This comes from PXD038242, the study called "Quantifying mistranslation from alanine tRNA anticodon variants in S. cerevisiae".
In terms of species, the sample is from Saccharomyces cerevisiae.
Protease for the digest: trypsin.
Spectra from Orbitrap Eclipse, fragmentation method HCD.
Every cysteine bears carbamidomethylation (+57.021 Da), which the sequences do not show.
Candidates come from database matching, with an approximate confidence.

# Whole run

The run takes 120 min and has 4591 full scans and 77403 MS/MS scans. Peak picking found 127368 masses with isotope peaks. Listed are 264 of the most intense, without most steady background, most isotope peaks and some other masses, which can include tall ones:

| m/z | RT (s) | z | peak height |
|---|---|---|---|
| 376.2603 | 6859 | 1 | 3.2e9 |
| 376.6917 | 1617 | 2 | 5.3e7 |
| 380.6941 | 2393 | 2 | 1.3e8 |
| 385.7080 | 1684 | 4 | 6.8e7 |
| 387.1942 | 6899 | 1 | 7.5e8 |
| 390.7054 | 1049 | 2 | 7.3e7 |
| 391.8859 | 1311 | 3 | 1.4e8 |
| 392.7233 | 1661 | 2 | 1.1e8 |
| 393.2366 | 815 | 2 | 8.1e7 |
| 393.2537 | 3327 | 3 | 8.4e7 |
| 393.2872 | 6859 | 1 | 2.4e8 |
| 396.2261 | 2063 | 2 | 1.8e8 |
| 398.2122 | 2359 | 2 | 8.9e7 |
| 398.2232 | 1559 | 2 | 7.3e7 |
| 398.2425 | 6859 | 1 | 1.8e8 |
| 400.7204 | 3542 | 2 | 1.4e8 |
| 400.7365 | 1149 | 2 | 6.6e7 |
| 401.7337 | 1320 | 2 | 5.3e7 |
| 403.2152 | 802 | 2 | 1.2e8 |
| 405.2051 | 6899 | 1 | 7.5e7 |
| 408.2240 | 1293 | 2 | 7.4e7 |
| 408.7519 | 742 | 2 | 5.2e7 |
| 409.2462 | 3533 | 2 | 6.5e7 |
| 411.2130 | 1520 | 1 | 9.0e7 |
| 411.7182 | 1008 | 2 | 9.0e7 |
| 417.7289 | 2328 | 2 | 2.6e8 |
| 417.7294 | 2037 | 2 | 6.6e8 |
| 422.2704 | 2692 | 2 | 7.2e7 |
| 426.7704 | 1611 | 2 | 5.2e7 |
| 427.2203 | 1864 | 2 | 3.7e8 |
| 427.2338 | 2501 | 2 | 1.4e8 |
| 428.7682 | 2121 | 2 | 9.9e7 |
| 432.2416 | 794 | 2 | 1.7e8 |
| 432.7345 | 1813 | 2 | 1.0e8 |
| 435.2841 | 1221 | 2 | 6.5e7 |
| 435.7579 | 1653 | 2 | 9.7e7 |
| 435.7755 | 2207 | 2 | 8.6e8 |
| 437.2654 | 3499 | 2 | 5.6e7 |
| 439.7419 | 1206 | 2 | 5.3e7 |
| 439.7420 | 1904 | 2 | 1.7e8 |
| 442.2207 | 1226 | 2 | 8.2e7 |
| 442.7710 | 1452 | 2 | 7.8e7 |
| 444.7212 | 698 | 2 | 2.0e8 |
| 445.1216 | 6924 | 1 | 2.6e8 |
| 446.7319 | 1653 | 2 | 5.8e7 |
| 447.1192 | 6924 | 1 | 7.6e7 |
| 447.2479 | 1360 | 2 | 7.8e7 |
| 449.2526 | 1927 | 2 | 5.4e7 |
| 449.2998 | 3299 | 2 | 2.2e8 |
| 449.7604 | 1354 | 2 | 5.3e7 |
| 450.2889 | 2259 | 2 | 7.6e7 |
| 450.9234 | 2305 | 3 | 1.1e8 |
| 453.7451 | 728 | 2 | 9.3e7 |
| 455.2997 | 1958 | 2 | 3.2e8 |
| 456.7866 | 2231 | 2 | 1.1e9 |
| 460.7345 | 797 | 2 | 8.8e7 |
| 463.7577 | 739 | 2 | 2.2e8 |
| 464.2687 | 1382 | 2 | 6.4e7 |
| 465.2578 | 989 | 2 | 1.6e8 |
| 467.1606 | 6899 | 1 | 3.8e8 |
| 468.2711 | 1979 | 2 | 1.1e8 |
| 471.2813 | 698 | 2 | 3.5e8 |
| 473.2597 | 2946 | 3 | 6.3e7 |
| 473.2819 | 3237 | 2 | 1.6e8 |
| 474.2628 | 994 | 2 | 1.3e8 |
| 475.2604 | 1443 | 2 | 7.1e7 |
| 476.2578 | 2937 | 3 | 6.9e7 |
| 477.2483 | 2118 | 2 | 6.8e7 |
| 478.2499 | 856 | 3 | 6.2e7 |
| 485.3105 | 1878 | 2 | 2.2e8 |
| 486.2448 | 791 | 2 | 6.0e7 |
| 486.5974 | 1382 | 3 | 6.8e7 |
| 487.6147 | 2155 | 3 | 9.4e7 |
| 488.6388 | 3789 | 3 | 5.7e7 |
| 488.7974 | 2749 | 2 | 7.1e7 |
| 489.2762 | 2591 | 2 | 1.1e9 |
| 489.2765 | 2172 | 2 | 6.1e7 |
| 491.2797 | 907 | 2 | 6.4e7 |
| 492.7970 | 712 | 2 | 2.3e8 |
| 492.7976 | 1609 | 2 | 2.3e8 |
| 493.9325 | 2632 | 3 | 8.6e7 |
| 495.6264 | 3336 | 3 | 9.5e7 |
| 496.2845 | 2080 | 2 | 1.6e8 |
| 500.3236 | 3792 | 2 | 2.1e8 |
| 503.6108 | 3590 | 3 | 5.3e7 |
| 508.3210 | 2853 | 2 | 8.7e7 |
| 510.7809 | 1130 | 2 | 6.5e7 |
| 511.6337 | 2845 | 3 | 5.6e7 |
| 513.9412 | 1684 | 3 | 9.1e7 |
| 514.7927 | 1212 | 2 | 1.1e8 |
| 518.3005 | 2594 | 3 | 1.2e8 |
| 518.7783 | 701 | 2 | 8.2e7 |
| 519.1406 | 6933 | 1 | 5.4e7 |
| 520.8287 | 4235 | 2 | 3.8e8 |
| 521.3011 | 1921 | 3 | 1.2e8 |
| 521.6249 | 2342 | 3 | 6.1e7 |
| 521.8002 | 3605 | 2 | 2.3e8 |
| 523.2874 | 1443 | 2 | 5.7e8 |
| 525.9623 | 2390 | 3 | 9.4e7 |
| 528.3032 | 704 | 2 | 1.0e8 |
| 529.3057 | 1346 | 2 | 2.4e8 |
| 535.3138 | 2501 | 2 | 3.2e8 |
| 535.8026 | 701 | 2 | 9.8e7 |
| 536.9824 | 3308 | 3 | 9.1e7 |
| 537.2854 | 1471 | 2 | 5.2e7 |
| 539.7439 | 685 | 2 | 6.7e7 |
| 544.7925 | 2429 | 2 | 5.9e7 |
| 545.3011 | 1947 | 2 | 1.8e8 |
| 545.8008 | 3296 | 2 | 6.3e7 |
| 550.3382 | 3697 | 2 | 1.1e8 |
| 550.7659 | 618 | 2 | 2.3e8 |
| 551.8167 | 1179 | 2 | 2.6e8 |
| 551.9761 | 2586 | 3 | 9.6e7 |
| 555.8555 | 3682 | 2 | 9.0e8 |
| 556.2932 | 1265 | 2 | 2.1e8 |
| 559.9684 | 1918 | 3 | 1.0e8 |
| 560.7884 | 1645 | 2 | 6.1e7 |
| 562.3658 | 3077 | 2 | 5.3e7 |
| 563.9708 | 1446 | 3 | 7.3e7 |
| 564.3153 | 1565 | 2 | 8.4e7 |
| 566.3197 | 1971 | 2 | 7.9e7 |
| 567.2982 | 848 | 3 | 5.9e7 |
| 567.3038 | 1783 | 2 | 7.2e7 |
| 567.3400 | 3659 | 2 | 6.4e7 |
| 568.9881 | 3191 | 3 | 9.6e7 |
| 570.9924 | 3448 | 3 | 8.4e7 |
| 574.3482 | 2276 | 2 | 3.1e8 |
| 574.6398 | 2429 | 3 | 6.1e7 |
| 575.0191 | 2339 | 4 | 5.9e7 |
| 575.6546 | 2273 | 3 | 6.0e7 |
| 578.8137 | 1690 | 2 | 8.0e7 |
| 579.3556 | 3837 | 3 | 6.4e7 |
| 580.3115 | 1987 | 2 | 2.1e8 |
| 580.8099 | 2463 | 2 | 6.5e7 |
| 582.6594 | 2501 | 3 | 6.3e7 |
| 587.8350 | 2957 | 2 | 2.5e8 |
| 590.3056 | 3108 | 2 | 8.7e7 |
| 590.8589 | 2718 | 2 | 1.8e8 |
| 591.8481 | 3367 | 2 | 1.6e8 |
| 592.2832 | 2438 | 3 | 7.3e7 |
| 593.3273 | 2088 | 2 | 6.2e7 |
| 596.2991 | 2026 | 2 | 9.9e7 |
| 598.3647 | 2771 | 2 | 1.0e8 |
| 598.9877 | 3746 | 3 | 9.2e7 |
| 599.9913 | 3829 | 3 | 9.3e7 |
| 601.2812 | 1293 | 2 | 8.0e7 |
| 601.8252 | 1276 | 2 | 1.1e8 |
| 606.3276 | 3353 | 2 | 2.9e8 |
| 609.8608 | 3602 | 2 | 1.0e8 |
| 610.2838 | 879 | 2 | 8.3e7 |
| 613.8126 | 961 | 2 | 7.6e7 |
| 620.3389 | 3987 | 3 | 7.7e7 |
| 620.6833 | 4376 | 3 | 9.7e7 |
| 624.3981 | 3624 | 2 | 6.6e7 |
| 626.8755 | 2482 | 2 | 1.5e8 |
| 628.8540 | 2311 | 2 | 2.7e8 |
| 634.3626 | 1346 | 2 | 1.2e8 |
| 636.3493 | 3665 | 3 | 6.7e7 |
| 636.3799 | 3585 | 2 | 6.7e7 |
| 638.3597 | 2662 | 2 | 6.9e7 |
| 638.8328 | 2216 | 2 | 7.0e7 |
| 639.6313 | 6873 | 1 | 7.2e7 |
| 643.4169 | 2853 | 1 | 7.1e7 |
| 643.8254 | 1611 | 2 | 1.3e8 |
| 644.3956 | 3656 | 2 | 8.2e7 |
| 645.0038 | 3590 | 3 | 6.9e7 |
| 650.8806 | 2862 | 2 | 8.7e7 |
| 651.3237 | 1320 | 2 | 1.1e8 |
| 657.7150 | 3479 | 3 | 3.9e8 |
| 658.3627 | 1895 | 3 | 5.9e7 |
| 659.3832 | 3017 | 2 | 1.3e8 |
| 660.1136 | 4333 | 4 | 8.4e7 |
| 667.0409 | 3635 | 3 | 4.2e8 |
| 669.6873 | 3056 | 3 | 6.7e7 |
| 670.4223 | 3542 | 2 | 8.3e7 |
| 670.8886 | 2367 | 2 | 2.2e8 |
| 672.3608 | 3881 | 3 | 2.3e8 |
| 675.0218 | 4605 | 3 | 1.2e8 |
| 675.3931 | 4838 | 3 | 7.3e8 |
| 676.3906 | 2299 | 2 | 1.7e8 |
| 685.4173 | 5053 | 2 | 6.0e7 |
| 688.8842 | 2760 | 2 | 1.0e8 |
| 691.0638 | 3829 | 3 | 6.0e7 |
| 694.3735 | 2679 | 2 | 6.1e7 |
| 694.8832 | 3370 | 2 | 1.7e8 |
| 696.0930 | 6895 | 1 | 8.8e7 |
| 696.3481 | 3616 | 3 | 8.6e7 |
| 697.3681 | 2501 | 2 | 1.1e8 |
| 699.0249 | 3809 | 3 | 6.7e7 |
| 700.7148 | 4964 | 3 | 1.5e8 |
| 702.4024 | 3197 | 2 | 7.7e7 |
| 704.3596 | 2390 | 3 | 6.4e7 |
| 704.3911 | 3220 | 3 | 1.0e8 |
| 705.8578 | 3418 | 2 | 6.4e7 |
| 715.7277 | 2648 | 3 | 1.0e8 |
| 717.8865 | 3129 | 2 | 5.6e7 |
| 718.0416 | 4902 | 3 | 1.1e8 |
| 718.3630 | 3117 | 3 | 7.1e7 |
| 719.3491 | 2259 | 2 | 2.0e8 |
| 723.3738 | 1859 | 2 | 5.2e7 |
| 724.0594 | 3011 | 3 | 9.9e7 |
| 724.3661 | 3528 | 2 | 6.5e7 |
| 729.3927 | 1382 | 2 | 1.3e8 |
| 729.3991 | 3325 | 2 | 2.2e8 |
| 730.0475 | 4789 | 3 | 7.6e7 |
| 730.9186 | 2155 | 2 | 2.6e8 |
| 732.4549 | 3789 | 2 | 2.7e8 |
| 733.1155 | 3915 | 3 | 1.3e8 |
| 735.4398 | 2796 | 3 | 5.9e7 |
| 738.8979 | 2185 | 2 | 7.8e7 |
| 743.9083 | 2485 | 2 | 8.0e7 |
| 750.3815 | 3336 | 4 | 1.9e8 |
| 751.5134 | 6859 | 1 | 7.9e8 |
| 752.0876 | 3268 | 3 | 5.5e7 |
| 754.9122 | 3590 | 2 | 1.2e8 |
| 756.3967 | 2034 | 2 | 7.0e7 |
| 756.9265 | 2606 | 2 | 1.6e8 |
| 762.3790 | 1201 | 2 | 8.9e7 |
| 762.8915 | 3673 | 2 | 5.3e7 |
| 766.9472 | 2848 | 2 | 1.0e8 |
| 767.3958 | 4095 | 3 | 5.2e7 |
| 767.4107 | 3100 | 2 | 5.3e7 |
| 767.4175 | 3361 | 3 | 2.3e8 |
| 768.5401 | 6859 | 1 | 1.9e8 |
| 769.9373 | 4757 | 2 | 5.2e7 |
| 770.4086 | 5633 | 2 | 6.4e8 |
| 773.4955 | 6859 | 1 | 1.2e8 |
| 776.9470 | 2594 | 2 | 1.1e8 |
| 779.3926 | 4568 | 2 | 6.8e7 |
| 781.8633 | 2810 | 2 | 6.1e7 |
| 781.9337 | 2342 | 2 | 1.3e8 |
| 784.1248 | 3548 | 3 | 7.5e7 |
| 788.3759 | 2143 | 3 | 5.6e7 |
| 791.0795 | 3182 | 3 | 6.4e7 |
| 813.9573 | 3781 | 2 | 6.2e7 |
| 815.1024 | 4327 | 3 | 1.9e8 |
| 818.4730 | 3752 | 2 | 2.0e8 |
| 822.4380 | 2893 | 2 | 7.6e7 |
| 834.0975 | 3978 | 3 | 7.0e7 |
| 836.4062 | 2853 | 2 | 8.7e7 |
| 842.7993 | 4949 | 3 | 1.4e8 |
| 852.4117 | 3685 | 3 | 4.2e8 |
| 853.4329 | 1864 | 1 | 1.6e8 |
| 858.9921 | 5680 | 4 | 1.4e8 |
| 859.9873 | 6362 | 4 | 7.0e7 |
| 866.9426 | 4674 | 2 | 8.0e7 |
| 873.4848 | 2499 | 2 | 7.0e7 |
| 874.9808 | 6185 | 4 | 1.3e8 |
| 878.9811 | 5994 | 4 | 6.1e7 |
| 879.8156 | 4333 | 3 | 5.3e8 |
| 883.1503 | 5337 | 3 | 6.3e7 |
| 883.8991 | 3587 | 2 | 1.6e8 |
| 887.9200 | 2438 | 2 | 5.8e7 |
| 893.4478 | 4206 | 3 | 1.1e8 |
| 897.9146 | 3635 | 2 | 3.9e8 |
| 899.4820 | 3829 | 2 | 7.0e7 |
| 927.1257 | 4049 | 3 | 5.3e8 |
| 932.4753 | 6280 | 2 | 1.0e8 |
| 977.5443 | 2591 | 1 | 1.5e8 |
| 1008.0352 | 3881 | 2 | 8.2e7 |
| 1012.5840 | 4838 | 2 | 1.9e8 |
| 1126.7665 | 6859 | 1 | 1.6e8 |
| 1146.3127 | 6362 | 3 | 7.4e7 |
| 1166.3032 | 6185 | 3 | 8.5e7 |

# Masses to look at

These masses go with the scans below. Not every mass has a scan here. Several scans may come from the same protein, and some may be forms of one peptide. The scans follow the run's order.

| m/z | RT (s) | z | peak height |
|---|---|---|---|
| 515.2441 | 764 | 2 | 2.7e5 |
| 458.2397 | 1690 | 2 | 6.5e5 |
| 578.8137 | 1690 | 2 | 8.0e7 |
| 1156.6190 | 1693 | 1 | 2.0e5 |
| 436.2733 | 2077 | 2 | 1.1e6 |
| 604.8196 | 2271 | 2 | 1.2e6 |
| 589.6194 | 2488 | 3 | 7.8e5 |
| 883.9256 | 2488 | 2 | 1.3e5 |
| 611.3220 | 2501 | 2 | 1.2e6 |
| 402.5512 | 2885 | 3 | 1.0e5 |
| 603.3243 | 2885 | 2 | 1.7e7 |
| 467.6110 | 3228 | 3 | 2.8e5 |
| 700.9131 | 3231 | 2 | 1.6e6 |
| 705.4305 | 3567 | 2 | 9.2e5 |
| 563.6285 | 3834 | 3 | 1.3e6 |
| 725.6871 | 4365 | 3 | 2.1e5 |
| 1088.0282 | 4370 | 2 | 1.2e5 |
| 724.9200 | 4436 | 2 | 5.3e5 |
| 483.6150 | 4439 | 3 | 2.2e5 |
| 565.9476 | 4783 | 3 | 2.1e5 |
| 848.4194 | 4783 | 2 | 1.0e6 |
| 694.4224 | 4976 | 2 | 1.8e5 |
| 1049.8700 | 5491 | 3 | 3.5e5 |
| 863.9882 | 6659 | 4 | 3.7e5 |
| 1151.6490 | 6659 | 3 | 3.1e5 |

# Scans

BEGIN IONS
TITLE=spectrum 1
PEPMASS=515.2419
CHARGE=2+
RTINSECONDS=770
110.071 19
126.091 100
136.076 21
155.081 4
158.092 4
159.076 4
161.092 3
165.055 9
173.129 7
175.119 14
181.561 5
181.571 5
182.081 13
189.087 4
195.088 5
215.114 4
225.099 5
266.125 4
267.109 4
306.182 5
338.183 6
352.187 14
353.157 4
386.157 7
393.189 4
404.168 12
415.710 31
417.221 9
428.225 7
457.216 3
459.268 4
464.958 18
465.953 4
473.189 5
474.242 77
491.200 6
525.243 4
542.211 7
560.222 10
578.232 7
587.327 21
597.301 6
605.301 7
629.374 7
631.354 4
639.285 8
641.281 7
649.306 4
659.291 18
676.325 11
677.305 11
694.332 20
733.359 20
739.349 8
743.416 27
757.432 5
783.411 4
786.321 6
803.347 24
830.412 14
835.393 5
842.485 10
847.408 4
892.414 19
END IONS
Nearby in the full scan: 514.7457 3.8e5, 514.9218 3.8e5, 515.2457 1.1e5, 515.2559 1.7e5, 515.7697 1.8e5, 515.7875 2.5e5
Interpretation: HGCCVLQR (good, 90%)
Source protein: Pumilio homology domain family member 4 (PUF4, P25339)
Fragment assignments: y(7) (892.41) | imm(H) (110.07) | y(1) (175.12) | y(5)^2 (338.18) | y(6) (835.39) | b(2) (195.09) | y(1)-NH3 (158.09)

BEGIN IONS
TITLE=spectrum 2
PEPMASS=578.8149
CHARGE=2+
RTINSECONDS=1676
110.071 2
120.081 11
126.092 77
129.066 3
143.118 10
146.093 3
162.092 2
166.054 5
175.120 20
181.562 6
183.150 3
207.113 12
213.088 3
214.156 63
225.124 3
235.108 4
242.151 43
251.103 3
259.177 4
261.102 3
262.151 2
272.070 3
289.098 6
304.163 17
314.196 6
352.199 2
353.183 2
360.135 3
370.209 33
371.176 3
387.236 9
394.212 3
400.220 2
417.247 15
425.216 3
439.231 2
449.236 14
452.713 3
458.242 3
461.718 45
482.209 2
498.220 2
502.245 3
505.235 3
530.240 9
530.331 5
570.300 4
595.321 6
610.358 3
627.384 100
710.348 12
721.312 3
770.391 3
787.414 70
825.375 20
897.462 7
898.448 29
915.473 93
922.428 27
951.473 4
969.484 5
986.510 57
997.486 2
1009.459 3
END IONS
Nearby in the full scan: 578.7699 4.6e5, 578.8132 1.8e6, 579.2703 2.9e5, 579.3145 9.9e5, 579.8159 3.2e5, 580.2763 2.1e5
Interpretation: K(ac)AQCPIIER (firm, 99%)
Source protein: Small ribosomal subunit protein uS7 (RPS5, P26783)
Fragment assignments: y(5) (627.38) | y(7) (915.47) | imm(K(ac)-NH3) (126.09) | y(6) (787.41) | a(2) (214.16) | y(8) (986.51) | b(2) (242.15) | b(3) (370.21) | y(7)-NH3 (898.45) | y(1) (175.12) | y(2) (304.16) | y(3) (417.25) | y(7)-H2O^2 (449.24) | a(1) (143.12) | b(4) (530.24) | y(7)-H2O (897.46) | int. QC (289.10) | y(5)^2 (314.20) | y(4) (530.33) | y(8)-NH3 (969.48) | precursor-NH3^2 (570.30) | y(5)-NH3 (610.36) | y(6)^2 (394.21) | y(6)-NH3 (770.39) | b(2)-NH3 (225.12) | y(7)^2 (458.24) | int. CPI (371.18) | int. QC-CO (261.10) | int. AQC (360.14) | a(4) (502.25) | b(3)-NH3 (353.18) | b(3)-H2O (352.20) | y(3)-NH3 (400.22)

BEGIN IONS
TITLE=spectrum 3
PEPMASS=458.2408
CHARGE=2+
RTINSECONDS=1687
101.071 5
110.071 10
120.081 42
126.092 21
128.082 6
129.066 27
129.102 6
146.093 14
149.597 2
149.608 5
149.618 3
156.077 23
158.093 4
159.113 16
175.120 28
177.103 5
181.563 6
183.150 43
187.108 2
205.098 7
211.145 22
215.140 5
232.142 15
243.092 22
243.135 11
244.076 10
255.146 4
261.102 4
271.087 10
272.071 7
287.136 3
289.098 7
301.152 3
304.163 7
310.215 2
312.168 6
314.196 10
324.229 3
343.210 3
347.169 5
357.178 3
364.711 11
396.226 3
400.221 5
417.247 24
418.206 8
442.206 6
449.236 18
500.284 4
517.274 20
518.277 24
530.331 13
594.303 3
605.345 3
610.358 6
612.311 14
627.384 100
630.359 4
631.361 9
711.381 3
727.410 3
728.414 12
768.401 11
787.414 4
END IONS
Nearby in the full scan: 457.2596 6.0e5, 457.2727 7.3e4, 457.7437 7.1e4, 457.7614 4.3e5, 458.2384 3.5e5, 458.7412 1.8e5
Against scan 2, the neutral mass is about 241.15 Da lighter. The two peak together, so the shorter may have broken off the longer in the ion source. Recurring here: that scan's y(1), y(2), y(3), y(4), y(5), y(5)^2 and y(6). Shifted by that mass: that scan's b(4) to 289.10 (b(2) here).
Interpretation: QCPIIER (firm, 99%)
Source protein: Small ribosomal subunit protein uS7 (RPS5, P26783)
Fragment assignments: y(5) (627.38) | y(1) (175.12) | y(3) (417.25) | precursor-H2O^2 (449.24) | y(4) (530.33) | y(5)^2 (314.20) | b(2)-H2O (271.09) | b(2) (289.10) | y(2) (304.16) | b(2)-NH3 (272.07) | y(5)-NH3 (610.36) | y(3)-NH3 (400.22) | a(1) (101.07) | y(6) (787.41) | a(2) (261.10) | y(1)-NH3 (158.09) | y(2)-NH3 (287.14) | int. PII (324.23) | b(5)-H2O (594.30)

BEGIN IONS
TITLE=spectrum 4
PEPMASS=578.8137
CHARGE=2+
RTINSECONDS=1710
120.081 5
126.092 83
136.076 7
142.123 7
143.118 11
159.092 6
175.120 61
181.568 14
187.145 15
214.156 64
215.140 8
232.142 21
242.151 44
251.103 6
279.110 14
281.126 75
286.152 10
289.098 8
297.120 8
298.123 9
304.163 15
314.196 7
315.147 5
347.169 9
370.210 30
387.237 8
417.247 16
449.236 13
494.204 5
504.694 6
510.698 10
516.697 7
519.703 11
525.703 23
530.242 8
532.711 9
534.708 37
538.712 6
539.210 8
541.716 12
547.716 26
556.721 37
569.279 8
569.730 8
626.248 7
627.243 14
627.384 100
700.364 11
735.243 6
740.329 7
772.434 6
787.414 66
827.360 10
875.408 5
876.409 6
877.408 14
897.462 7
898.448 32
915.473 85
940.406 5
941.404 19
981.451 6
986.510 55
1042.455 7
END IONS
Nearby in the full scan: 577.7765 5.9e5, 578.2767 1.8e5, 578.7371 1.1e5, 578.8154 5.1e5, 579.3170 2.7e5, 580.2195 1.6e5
Same precursor as scan 2. The peaks in common include scan 2's y(1), y(2), y(3), y(5), y(5)^2, y(6), y(7) and y(8).
Interpretation: K(ac)AQCPIIER (firm, 99%)
Source protein: Small ribosomal subunit protein uS7 (RPS5, P26783)
Fragment assignments: y(5) (627.38) | y(7) (915.47) | imm(K(ac)-NH3) (126.09) | y(6) (787.41) | a(2) (214.16) | y(1) (175.12) | y(8) (986.51) | b(2) (242.15) | y(7)-NH3 (898.45) | b(3) (370.21) | y(3) (417.25) | y(2) (304.16) | y(7)-H2O^2 (449.24) | a(1) (143.12) | y(2)-H2O (286.15) | b(4) (530.24) | int. QC (289.10) | y(5)^2 (314.20) | y(7)-H2O (897.46)

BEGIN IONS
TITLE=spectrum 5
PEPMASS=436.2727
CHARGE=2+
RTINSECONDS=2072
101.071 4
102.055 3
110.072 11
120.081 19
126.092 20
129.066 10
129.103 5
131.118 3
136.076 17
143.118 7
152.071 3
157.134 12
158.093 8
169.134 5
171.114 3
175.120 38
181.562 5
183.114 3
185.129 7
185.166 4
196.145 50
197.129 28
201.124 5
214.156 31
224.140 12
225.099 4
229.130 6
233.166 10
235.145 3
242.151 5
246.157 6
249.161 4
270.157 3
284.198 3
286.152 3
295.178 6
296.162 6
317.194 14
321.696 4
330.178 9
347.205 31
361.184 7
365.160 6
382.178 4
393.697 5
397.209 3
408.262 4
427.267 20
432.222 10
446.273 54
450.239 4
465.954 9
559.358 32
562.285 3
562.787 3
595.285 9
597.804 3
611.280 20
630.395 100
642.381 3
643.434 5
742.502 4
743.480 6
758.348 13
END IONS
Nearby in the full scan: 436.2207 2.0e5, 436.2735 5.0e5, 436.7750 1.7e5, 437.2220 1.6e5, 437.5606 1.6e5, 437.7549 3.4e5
Interpretation: QIALVTAR (firm, 99%)
Source protein: Chromatin structure-remodeling complex subunit RSC7 (NPL6, P32832)
Fragment assignments: y(6) (630.40) | y(4) (446.27) | y(1) (175.12) | y(5) (559.36) | a(2) (214.16) | y(3) (347.21) | precursor-H2O^2 (427.27) | int. IA-CO (157.13) | b(2)-H2O (224.14) | y(3)-NH3 (330.18) | y(1)-NH3 (158.09) | int. IA (185.13) | y(2)-NH3 (229.13) | y(7) (743.48) | y(2) (246.16) | b(3)-NH3 (296.16) | b(3)-H2O (295.18) | b(2) (242.15) | int. VT (201.12) | b(4)-H2O (408.26) | a(1) (101.07) | int. VT-H2O (183.11) | int. ALV (284.20)

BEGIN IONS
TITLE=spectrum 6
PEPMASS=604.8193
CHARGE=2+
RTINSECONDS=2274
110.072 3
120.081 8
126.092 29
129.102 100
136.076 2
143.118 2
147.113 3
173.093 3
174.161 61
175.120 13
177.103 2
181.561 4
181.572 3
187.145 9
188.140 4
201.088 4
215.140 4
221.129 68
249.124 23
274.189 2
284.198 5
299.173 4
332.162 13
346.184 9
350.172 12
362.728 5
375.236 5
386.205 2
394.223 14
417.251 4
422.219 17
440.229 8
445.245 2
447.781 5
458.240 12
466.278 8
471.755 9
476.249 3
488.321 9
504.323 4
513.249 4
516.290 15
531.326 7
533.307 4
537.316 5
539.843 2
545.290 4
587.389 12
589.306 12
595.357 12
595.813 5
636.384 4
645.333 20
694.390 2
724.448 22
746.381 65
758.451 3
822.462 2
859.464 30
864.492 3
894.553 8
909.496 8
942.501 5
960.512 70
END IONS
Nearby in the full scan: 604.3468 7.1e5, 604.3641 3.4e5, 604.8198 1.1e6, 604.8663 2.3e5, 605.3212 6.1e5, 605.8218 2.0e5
Interpretation: TFTLTEK(ac)GNR (firm, 99%)
Source protein: Chromatin structure-remodeling complex subunit RSC7 (NPL6, P32832)
Fragment assignments: y(8) (960.51) | a(2) (221.13) | y(6) (746.38) | y(7) (859.46) | imm(K(ac)-NH3) (126.09) | b(2) (249.12) | y(5) (645.33) | y(4) (516.29) | b(3)-H2O (332.16) | y(1) (175.12) | b(3) (350.17) | int. TL-CO (187.15) | y(8)-H2O^2 (471.76) | y(3) (346.18) | imm(F) (120.08) | y(8)-H2O (942.50) | precursor-H2O^2 (595.81) | y(9)-H2O^2 (545.29) | int. TL (215.14) | b(4)-H2O (445.25) | imm(K(ac)) (143.12)

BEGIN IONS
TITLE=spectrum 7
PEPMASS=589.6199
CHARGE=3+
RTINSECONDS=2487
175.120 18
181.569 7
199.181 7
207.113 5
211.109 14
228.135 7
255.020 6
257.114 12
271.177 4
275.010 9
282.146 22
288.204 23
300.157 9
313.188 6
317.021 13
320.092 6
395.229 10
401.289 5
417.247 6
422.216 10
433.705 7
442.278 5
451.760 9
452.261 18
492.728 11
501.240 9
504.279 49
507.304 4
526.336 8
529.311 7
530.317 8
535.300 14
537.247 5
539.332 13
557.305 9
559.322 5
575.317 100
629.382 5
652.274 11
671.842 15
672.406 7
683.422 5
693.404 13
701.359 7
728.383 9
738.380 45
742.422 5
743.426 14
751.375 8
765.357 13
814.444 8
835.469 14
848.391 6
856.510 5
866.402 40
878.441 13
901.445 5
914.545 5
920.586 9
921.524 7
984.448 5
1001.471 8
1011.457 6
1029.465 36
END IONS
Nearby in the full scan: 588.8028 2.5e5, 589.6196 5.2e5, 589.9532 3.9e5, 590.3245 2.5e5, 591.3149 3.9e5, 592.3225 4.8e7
Interpretation: GGK(ac)HITDDYYASELR (firm, 98%)
Source protein: Chromatin structure-remodeling complex subunit RSC7 (NPL6, P32832)
Fragment assignments: y(5) (575.32) | y(4) (504.28) | y(6) (738.38) | b(8) (866.40) | b(9) (1029.47) | y(2) (288.20) | y(1) (175.12) | b(5) (535.30) | b(4) (422.22) | y(5)-H2O (557.31) | a(9) (1001.47) | b(7) (751.38) | int. GK(ac) (228.14) | b(8)^2 (433.71) | b(8)-H2O (848.39) | y(3) (417.25) | b(9)-H2O (1011.46) | y(7) (901.45) | a(5) (507.30) | y(2)-NH3 (271.18)

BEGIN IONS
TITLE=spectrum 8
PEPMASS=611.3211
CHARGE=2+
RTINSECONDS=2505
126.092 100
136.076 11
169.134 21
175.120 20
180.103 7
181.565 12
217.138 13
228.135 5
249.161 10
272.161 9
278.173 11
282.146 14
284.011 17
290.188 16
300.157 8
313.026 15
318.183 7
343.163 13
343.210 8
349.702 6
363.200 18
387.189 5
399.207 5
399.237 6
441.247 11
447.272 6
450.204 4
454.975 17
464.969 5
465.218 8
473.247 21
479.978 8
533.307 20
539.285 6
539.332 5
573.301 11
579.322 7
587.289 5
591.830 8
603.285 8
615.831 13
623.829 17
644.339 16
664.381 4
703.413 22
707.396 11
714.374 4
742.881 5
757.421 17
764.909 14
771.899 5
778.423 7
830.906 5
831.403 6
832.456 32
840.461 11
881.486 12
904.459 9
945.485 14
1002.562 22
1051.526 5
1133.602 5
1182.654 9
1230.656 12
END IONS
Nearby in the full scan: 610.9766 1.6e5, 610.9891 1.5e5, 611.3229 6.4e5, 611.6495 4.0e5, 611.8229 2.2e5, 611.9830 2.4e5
Interpretation: K(ac)FM(ox)LATEPAR (good, 90%)
Source protein: Chromatin structure-remodeling complex subunit RSC7 (NPL6, P32832)
Fragment assignments: imm(K(ac)-NH3) (126.09) | y(1) (175.12) | y(7) (757.42) | y(6) (644.34) | a(2) (290.19) | y(8)-CH4SO (840.46) | y(5) (573.30) | y(8) (904.46) | y(3) (343.21) | b(3) (465.22) | precursor-CH4SO^2 (579.32) | b(2) (318.18) | y(9) (1051.53)

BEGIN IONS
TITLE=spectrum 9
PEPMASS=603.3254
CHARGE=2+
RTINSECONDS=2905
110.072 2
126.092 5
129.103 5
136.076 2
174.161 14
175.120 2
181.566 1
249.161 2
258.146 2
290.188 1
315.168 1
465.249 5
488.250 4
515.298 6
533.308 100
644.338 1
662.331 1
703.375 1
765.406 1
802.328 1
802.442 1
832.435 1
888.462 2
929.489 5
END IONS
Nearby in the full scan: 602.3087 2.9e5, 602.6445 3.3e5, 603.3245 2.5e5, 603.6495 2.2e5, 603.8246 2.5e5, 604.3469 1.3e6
Against scan 8, this peptide measures about 15.99 Da lighter. Recurring here: that scan's y(1) and y(6). Shifted by that mass: that scan's y(8) to 888.46.
Interpretation: K(ac)FMLATEPAR (good, 90%)
Source protein: Chromatin structure-remodeling complex subunit RSC7 (NPL6, P32832)
Fragment assignments: imm(K(ac)-NH3) (126.09) | y(1) (175.12) | y(8) (888.46) | a(2) (290.19) | y(6) (644.34)

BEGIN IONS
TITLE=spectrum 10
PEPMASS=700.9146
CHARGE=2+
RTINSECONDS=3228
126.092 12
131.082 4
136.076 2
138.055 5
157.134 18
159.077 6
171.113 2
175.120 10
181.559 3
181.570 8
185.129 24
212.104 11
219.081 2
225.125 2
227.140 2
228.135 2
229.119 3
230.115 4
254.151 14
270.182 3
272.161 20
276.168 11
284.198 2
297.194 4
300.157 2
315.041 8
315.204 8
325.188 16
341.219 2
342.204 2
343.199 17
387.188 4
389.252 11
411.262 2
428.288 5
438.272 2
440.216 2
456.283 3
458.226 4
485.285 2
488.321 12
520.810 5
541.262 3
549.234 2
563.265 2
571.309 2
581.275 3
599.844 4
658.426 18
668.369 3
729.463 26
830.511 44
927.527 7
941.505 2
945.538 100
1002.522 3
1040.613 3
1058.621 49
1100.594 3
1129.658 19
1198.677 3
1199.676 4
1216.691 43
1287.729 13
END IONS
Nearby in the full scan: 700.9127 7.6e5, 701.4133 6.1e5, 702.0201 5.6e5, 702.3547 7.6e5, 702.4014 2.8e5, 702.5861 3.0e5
Interpretation: IASALDTAK(ac)VITR (firm, 99%)
Source protein: AP-3 complex subunit beta (APL6, P46682)
Fragment assignments: y(8) (945.54) | y(9) (1058.62) | y(7) (830.51) | y(11) (1216.69) | y(6) (729.46) | b(2) (185.13) | b(3) (272.16) | y(10) (1129.66) | y(5) (658.43) | a(2) (157.13) | b(4) (343.20) | b(4)-H2O (325.19) | b(3)-H2O (254.15) | y(12) (1287.73) | y(4) (488.32) | imm(K(ac)-NH3) (126.09) | y(3) (389.25) | y(2) (276.17) | int. ASA-H2O (212.10) | y(1) (175.12) | a(4) (315.20) | y(8)-H2O (927.53) | int. AS (159.08) | a(5) (428.29) | y(9)-H2O^2 (520.81) | int. DTAK(ac) (458.23) | int. SALD (387.19) | int. AS-CO (131.08) | y(11)-NH3 (1199.68) | y(11)-H2O^2 (599.84) | int. ASA (230.12) | b(5) (456.28) | y(11)-H2O (1198.68) | int. LD (229.12) | int. K(ac)V (270.18) | y(9)-H2O (1040.61) | int. AK(ac)V (341.22) | int. ALD (300.16) | b(6) (571.31) | b(5)-H2O (438.27)

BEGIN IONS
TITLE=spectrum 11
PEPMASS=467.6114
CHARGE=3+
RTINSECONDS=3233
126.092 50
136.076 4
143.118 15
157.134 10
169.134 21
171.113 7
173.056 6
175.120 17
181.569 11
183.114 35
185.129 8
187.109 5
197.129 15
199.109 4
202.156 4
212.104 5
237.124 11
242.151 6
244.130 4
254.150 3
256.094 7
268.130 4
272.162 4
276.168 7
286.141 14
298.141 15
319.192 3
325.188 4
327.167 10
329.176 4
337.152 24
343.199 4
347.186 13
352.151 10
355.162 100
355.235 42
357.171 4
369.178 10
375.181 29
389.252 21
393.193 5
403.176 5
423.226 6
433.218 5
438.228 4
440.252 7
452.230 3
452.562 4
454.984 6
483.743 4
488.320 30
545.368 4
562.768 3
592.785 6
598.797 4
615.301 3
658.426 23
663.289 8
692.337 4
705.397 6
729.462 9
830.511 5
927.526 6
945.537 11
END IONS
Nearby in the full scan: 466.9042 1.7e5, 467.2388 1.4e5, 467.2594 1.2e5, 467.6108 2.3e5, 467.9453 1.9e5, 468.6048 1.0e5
The same neutral mass as scan 10, in a different charge state and at about the same time. Recurring here: that scan's y(1), y(2), y(3), y(4), y(5), y(6), y(7) and y(8).
Interpretation: IASALDTAK(ac)VITR (firm, 99%)
Source protein: AP-3 complex subunit beta (APL6, P46682)
Fragment assignments: imm(K(ac)-NH3) (126.09) | y(4) (488.32) | y(5) (658.43) | y(3) (389.25) | y(1) (175.12) | imm(K(ac)) (143.12) | y(8) (945.54) | a(2) (157.13) | y(6) (729.46) | b(2) (185.13) | y(2) (276.17) | y(8)-H2O (927.53) | y(7) (830.51) | b(4) (343.20) | b(4)-H2O (325.19) | b(3) (272.16) | b(3)-H2O (254.15)

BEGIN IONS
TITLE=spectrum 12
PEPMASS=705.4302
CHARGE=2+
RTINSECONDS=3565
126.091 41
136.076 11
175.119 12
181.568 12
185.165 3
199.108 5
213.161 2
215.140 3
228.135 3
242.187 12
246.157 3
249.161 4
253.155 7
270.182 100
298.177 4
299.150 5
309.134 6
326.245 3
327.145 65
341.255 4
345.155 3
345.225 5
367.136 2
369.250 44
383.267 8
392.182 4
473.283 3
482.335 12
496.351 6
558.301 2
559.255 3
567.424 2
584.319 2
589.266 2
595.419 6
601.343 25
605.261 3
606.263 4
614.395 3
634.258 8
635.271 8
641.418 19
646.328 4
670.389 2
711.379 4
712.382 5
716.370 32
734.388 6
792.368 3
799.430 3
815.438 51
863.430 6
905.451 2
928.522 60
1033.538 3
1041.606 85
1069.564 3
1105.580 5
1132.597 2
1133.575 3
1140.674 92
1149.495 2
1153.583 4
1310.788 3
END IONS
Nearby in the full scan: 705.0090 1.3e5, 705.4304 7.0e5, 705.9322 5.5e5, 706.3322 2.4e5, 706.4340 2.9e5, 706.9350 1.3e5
Interpretation: VK(ac)VLLVDQQGLR (firm, 99%)
Source protein: Chromatin structure-remodeling complex subunit RSC7 (NPL6, P32832)
Fragment assignments: b(2) (270.18) | y(10) (1140.67) | y(9) (1041.61) | y(8) (928.52) | y(7) (815.44) | b(3) (369.25) | imm(K(ac)-NH3) (126.09) | y(6) (716.37) | y(5) (601.34) | b(4) (482.34) | a(2) (242.19) | y(1) (175.12) | int. K(ac)VL (383.27) | b(2)-NH3 (253.16) | int. K(ac)VLL (496.35) | b(5) (595.42) | y(3) (345.23) | a(3) (341.26) | int. VLL (326.25) | int. VL-CO (185.17) | y(4) (473.28) | y(11) (1310.79) | int. VL (213.16) | y(5)-NH3 (584.32) | a(5) (567.42)

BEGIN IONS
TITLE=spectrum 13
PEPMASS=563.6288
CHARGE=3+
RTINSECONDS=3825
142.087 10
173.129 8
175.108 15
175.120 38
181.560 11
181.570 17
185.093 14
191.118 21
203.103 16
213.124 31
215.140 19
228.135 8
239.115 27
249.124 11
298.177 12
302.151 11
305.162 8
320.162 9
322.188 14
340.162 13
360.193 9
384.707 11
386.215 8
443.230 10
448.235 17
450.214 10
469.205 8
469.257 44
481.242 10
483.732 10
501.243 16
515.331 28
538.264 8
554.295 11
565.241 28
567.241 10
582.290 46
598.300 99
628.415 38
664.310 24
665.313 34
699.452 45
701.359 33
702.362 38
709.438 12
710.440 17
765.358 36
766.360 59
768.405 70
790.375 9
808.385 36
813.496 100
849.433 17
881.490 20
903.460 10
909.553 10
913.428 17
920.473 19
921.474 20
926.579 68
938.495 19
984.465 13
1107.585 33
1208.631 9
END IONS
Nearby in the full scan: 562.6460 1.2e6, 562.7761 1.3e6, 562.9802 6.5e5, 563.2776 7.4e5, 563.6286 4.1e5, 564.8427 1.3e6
Interpretation: LETHTPEIK(ac)EFFR (firm, 99%)
Source protein: AP-3 complex subunit beta (APL6, P46682)
Fragment assignments: y(4) (598.30) | y(5) (768.41) | b(5) (582.29) | y(3) (469.26) | y(1) (175.12) | b(7) (808.39) | y(8) (1107.59) | b(8) (921.47) | y(6) (881.49) | a(2) (215.14) | y(2) (322.19) | int. THT (340.16) | y(5)^2 (384.71) | y(8)^2 (554.30) | b(8)-H2O (903.46) | b(4) (481.24) | y(9) (1208.63) | b(7)-H2O (790.38) | int. ETHT (469.21) | y(2)-NH3 (305.16)

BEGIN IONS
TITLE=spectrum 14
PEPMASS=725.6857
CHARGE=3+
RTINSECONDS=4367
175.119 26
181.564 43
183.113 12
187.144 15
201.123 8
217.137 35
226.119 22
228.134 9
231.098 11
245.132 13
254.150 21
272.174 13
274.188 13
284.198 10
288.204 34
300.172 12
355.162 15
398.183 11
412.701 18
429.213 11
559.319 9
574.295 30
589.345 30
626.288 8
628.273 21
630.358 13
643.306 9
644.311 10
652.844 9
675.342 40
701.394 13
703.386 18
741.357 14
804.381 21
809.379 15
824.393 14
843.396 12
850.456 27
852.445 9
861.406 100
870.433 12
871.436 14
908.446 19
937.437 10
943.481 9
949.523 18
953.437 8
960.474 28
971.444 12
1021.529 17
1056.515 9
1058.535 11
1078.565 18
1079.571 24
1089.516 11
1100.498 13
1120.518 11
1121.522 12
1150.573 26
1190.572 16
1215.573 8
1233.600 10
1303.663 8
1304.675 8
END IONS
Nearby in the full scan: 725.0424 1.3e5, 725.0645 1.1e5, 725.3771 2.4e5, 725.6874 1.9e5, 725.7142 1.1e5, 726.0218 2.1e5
Interpretation: MLPWNTEITEVGETGNDIR (firm, 99%)
Source protein: AP-3 complex subunit beta (APL6, P46682)
Fragment assignments: y(8) (861.41) | y(6) (675.34) | a(2) (217.14) | y(2) (288.20) | y(5) (574.30) | y(9) (960.47) | y(1) (175.12) | int. PWNTE (628.27) | y(7) (804.38) | y(11) (1190.57) | int. PWNTEI (741.36) | y(15)^2 (824.39) | b(2) (245.13) | y(8)-H2O (843.40) | y(10) (1089.52) | int. PWN (398.18) | y(17)^3 (644.31) | b(10) (1215.57)

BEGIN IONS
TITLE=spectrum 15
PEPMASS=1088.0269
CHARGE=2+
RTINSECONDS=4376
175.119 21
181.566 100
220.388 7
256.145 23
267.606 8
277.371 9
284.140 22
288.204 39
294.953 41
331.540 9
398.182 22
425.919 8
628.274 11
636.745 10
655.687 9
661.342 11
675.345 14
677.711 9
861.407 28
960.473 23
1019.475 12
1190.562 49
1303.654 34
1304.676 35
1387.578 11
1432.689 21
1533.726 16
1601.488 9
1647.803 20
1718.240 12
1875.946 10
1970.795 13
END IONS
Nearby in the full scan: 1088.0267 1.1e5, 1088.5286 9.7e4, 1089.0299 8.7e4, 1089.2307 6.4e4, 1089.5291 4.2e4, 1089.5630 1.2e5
The same neutral mass as scan 14, at another charge and at about the same time. Shared peaks include that scan's y(1), y(2), y(6), y(8), y(9) and y(11).
Interpretation: MLPWNTEITEVGETGNDIR (firm, 99%)
Source protein: AP-3 complex subunit beta (APL6, P46682)
Fragment assignments: y(11) (1190.56) | y(2) (288.20) | y(12) (1303.65) | y(8) (861.41) | y(9) (960.47) | int. PWN (398.18) | y(13) (1432.69) | y(1) (175.12) | y(15) (1647.80) | y(14) (1533.73) | y(6) (675.35) | int. PWNTE (628.27)

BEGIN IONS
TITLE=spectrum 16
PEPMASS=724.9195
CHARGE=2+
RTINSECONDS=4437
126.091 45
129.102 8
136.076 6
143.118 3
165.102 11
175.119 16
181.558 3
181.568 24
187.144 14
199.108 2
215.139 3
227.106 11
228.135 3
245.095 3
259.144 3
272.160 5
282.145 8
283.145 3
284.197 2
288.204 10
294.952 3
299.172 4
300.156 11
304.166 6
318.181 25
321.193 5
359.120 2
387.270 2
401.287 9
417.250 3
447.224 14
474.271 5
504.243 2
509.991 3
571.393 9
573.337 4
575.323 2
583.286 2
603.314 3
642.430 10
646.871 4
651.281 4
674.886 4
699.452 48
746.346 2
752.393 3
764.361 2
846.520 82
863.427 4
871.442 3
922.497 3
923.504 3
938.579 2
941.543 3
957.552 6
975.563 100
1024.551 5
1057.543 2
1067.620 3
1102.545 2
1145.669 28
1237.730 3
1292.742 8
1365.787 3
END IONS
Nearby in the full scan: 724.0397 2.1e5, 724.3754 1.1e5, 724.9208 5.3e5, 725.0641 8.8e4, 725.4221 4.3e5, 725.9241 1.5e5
Interpretation: GVFK(ac)EFGAK(ac)IIR (good, 90%)
Source protein: Chromatin structure-remodeling complex subunit RSC7 (NPL6, P32832)
Fragment assignments: y(8) (975.56) | y(7) (846.52) | y(6) (699.45) | imm(K(ac)-NH3) (126.09) | y(9) (1145.67) | int. FK(ac) (318.18) | y(1) (175.12) | int. FK(ac)E (447.22) | int. K(ac)E (300.16) | y(5) (642.43) | y(2) (288.20) | y(4) (571.39) | y(3) (401.29) | y(10) (1292.74) | int. K(ac)E-H2O (282.15) | a(2) (129.10) | y(8)-H2O (957.55) | b(3) (304.17) | b(4) (474.27) | int. K(ac)E-CO (272.16) | y(9)^2 (573.34) | y(10)^2 (646.87) | int. GAK(ac) (299.17) | imm(K(ac)) (143.12) | b(5) (603.31) | int. VFK(ac) (417.25) | int. K(ac)I (284.20) | a(5) (575.32) | int. K(ac)EFG (504.24)

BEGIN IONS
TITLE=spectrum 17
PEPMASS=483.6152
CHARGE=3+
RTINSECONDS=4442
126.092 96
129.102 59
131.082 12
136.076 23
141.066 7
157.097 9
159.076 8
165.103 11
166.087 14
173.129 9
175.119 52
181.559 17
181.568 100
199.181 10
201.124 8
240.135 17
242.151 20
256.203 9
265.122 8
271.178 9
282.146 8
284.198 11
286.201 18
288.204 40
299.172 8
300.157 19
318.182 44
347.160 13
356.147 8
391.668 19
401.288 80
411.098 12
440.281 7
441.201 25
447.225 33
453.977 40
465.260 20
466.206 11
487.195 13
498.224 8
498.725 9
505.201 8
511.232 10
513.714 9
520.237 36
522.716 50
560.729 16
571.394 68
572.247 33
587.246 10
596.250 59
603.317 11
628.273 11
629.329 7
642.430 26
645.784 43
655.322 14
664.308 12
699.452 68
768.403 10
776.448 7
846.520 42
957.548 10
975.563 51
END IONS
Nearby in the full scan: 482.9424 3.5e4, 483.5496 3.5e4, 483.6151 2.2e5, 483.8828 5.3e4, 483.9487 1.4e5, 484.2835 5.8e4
The same neutral mass as scan 16, at another charge and at about the same time. Recurring here: scan 16's y(1), y(2), y(3), y(4), y(5), y(6), y(7) and y(8).
Interpretation: GVFK(ac)EFGAK(ac)IIR (good, 90%)
Source protein: Chromatin structure-remodeling complex subunit RSC7 (NPL6, P32832)
Fragment assignments: imm(K(ac)-NH3) (126.09) | y(3) (401.29) | y(4) (571.39) | y(6) (699.45) | a(2) (129.10) | y(1) (175.12) | y(8) (975.56) | y(7) (846.52) | y(2) (288.20) | int. FK(ac)E (447.23) | y(5) (642.43) | y(4)^2 (286.20) | b(5) (603.32) | y(8)-H2O (957.55) | y(2)-NH3 (271.18) | b(2) (157.10) | int. GAK(ac) (299.17)

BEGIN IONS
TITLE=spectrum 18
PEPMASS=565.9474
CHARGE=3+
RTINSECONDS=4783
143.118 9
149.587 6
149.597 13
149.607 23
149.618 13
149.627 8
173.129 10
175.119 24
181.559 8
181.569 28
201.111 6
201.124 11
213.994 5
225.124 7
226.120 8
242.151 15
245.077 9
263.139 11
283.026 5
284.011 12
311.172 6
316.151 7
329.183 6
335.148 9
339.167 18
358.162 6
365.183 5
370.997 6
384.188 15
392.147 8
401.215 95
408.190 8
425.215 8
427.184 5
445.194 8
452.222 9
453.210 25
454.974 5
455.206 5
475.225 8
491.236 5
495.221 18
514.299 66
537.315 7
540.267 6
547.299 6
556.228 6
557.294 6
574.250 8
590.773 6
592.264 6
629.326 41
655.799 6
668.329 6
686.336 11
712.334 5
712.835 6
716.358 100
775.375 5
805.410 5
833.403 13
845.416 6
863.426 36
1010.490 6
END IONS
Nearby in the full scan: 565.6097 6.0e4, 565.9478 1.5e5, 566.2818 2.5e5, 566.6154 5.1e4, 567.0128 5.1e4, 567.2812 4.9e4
Interpretation: LQSLDEFFSDIPER (firm, 99%)
Source protein: AP-3 complex subunit beta (APL6, P46682)
Fragment assignments: y(6) (716.36) | y(3) (401.22) | y(4) (514.30) | y(5) (629.33) | y(7) (863.43) | y(1) (175.12) | b(2) (242.15) | y(3)-NH3 (384.19) | b(7) (833.40) | int. SL (201.12) | b(6) (686.34) | int. SL-CO (173.13) | int. DE (245.08) | int. DEF (392.15) | int. SLDE (445.19) | b(2)-NH3 (225.12) | int. SLD (316.15) | y(7)-H2O (845.42) | b(5)-NH3 (540.27) | y(8) (1010.49) | b(3)-H2O (311.17) | b(6)-H2O (668.33) | y(3)^2 (201.11) | b(5) (557.29) | b(3) (329.18) | int. LDE (358.16) | a(7) (805.41)

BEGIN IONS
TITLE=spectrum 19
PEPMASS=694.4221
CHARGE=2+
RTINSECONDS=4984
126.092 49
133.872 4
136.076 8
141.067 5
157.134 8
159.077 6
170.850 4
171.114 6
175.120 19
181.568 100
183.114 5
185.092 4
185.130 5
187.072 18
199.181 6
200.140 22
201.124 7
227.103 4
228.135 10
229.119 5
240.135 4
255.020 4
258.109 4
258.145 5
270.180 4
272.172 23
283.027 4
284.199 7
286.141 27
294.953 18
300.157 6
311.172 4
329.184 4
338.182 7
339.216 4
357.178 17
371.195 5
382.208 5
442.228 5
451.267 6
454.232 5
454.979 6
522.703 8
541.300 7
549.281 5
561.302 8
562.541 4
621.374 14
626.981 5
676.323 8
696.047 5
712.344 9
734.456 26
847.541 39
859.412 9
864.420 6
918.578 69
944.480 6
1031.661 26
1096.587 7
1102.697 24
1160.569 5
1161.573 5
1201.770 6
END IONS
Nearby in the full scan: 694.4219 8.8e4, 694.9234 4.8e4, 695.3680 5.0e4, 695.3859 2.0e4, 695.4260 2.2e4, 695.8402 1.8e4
Interpretation: GEVALAIIK(ac)LYR (firm, 99%)
Source protein: AP-3 complex subunit beta (APL6, P46682)
Fragment assignments: y(7) (918.58) | imm(K(ac)-NH3) (126.09) | y(6) (847.54) | b(3) (286.14) | y(5) (734.46) | y(8) (1031.66) | y(9) (1102.70) | y(1) (175.12) | b(2) (187.07) | b(4) (357.18) | y(4) (621.37) | imm(Y) (136.08) | int. AL-CO (157.13) | int. IK(ac) (284.20) | int. EV-CO (201.12) | b(6) (541.30) | y(2) (338.18) | y(3) (451.27) | int. EVA (300.16) | a(2) (159.08) | int. VA (171.11) | y(10) (1201.77) | int. AL (185.13) | a(3) (258.15) | int. EV (229.12) | a(4) (329.18)

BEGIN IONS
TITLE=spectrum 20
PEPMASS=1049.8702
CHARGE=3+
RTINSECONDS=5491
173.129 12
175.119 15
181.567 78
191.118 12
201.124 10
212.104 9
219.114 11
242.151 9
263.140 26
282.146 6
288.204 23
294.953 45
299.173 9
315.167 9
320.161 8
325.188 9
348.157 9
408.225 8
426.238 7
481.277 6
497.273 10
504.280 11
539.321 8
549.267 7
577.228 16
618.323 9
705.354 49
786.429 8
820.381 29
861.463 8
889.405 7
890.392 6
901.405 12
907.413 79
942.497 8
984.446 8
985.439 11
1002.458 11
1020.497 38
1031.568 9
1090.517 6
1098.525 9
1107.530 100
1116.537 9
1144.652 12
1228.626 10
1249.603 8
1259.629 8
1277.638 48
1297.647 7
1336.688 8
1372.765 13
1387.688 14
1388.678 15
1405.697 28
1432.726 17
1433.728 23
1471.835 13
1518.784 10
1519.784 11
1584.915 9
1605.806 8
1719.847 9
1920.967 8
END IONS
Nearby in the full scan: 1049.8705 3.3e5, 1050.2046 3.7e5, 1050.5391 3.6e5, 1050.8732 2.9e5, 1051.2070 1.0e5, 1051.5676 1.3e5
Interpretation: FAENDPNLTLLSINSLQK(ac)SLSDSNSELR (firm, 99%)
Source protein: AP-3 complex subunit beta (APL6, P46682)
Fragment assignments: y(10) (1107.53) | y(8) (907.41) | y(6) (705.35) | y(11) (1277.64) | y(9) (1020.50) | y(7) (820.38) | y(12) (1405.70) | y(2) (288.20) | b(5) (577.23) | y(1) (175.12) | y(12)-NH3 (1388.68) | y(12)-H2O (1387.69) | b(8) (901.41) | a(2) (191.12) | int. LS-CO (173.13) | b(9) (1002.46) | y(13) 13C (1519.78) | b(9)-NH3 (985.44) | b(2) (219.11) | y(4) (504.28) | int. LS (201.12) | b(11) (1228.63) | y(13) (1518.78) | int. SIN (315.17) | y(15) (1719.85) | int. PN (212.10) | y(5) (618.32) | int. PNL (325.19) | int. LQ (242.15) | b(3) (348.16) | int. QK(ac) (299.17) | b(9)-H2O (984.45) | int. PNLTL (539.32) | y(14) (1605.81) | a(3) (320.16) | y(11)-H2O (1259.63) | int. PNLT (426.24) | b(12)-H2O (1297.65) | y(8)-H2O (889.41) | y(8)-NH3 (890.39)

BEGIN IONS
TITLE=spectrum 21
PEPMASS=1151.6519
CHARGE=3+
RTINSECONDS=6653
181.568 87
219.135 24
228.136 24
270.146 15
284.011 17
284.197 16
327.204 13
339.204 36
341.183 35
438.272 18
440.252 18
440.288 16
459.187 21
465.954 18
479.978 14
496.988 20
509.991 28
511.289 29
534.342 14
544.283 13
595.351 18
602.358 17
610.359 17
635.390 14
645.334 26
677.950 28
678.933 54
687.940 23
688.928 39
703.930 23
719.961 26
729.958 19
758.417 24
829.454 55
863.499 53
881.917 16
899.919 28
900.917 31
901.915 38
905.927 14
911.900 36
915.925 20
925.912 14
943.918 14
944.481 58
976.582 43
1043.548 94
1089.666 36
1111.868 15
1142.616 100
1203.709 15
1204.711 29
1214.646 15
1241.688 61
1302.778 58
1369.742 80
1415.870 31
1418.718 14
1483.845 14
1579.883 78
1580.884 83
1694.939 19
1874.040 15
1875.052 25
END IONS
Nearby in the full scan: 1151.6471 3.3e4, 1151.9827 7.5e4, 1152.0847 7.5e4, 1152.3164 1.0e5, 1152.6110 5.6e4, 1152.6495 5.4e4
Interpretation: IIK(ac)HTLDIINVLTDQNPIQVVVDAITNTGPR (firm, 99%)
Source protein: Small ribosomal subunit protein uS7 (RPS5, P26783)
Fragment assignments: y(11) (1142.62) | y(10) (1043.55) | y(15) 13C (1580.88) | y(13) (1369.74) | y(15) (1579.88) | y(12) (1241.69) | y(9) (944.48) | b(11) (1302.78) | y(8) (829.45) | b(7) (863.50) | b(8) (976.58) | b(9) (1089.67) | int. PIQ (339.20) | b(12) (1415.87) | y(6) (645.33) | b(16) 13C (1875.05) | y(7) (758.42) | int. IN (228.14) | int. TDQN (459.19) | int. PIQV (438.27) | b(10)^2 (602.36) | int. IK(ac) (284.20) | int. IINV (440.29) | b(10) (1203.71) | b(16) (1874.04) | b(5) (635.39) | b(4) (534.34) | int. INV (327.20) | y(5) (544.28)

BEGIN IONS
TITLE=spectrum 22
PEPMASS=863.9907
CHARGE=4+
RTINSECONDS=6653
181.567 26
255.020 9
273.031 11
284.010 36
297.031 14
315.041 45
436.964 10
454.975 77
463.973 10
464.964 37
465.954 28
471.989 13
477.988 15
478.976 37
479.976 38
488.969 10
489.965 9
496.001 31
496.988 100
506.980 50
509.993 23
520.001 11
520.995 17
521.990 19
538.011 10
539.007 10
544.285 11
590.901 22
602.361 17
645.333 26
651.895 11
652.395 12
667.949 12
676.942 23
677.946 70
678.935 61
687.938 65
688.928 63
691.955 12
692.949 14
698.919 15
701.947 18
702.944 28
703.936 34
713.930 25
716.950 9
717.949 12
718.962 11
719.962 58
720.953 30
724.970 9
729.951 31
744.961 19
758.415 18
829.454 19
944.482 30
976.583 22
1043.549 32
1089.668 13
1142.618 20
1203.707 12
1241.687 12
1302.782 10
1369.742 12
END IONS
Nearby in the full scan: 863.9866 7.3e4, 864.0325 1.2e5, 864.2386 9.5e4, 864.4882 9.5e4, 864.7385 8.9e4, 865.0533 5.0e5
The same neutral mass as scan 21, in a different charge state and at about the same time. The peaks in common include that scan's y(6), y(7), y(8), y(9), y(10), y(11), y(12) and y(13).
Interpretation: IIK(ac)HTLDIINVLTDQNPIQVVVDAITNTGPR (good, 90%)
Source protein: Small ribosomal subunit protein uS7 (RPS5, P26783)
Fragment assignments: y(10) (1043.55) | y(9) (944.48) | y(6) (645.33) | b(8) (976.58) | y(11) (1142.62) | y(8) (829.45) | y(7) (758.42) | b(10)^2 (602.36) | b(9) (1089.67) | b(11)^2 13C (652.40) | y(12) (1241.69) | y(13) (1369.74) | b(10) (1203.71) | y(5) (544.29) | b(11)^2 (651.90) | b(11) (1302.78)

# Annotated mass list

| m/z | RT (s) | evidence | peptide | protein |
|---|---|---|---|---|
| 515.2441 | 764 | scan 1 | HGCCVLQR | PUF4 |
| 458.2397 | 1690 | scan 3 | QCPIIER | RPS5 |
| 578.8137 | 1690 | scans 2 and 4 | K(ac)AQCPIIER | RPS5 |
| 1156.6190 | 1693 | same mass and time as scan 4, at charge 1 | K(ac)AQCPIIER | RPS5 |
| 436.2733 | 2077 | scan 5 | QIALVTAR | NPL6 |
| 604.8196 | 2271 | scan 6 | TFTLTEK(ac)GNR | NPL6 |
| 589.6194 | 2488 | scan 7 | GGK(ac)HITDDYYASELR | NPL6 |
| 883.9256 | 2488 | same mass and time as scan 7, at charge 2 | GGK(ac)HITDDYYASELR | NPL6 |
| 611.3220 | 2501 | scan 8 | K(ac)FM(ox)LATEPAR | NPL6 |
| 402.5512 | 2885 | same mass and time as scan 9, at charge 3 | K(ac)FMLATEPAR | NPL6 |
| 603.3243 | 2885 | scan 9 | K(ac)FMLATEPAR | NPL6 |
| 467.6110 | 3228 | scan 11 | IASALDTAK(ac)VITR | APL6 |
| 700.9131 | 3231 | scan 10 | IASALDTAK(ac)VITR | APL6 |
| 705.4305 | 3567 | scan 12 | VK(ac)VLLVDQQGLR | NPL6 |
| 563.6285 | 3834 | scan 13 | LETHTPEIK(ac)EFFR | APL6 |
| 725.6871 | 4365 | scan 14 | MLPWNTEITEVGETGNDIR | APL6 |
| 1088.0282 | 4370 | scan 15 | MLPWNTEITEVGETGNDIR | APL6 |
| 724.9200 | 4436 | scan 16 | GVFK(ac)EFGAK(ac)IIR | NPL6 |
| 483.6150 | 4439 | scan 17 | GVFK(ac)EFGAK(ac)IIR | NPL6 |
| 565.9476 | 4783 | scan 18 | LQSLDEFFSDIPER | APL6 |
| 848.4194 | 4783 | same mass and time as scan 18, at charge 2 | LQSLDEFFSDIPER | APL6 |
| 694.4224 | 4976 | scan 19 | GEVALAIIK(ac)LYR | APL6 |
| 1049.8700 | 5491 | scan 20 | FAENDPNLTLLSINSLQK(ac)SLSDSNSELR | APL6 |
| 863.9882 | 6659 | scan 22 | IIK(ac)HTLDIINVLTDQNPIQVVVDAITNTGPR | RPS5 |
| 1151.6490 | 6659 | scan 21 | IIK(ac)HTLDIINVLTDQNPIQVVVDAITNTGPR | RPS5 |

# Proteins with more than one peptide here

- Scans 2, 3, 4, 21 and 22: 3 peptides of Small ribosomal subunit protein uS7 (RPS5, P26783). These scans cover residues 84-92 and 113-143 of its 225 residues.
- Scans 5, 6, 7, 8, 9, 12, 16 and 17: 6 peptides of Chromatin structure-remodeling complex subunit RSC7 (NPL6, P32832). These scans cover residues 153-172, 216-250 and 339-350 of its 435 residues.
- Scans 10, 11, 13, 14, 15, 18, 19 and 20: 6 peptides of AP-3 complex subunit beta (APL6, P46682). These scans cover residues 8-20, 108-135, 171-182, 648-679 and 746-759 of its 809 residues.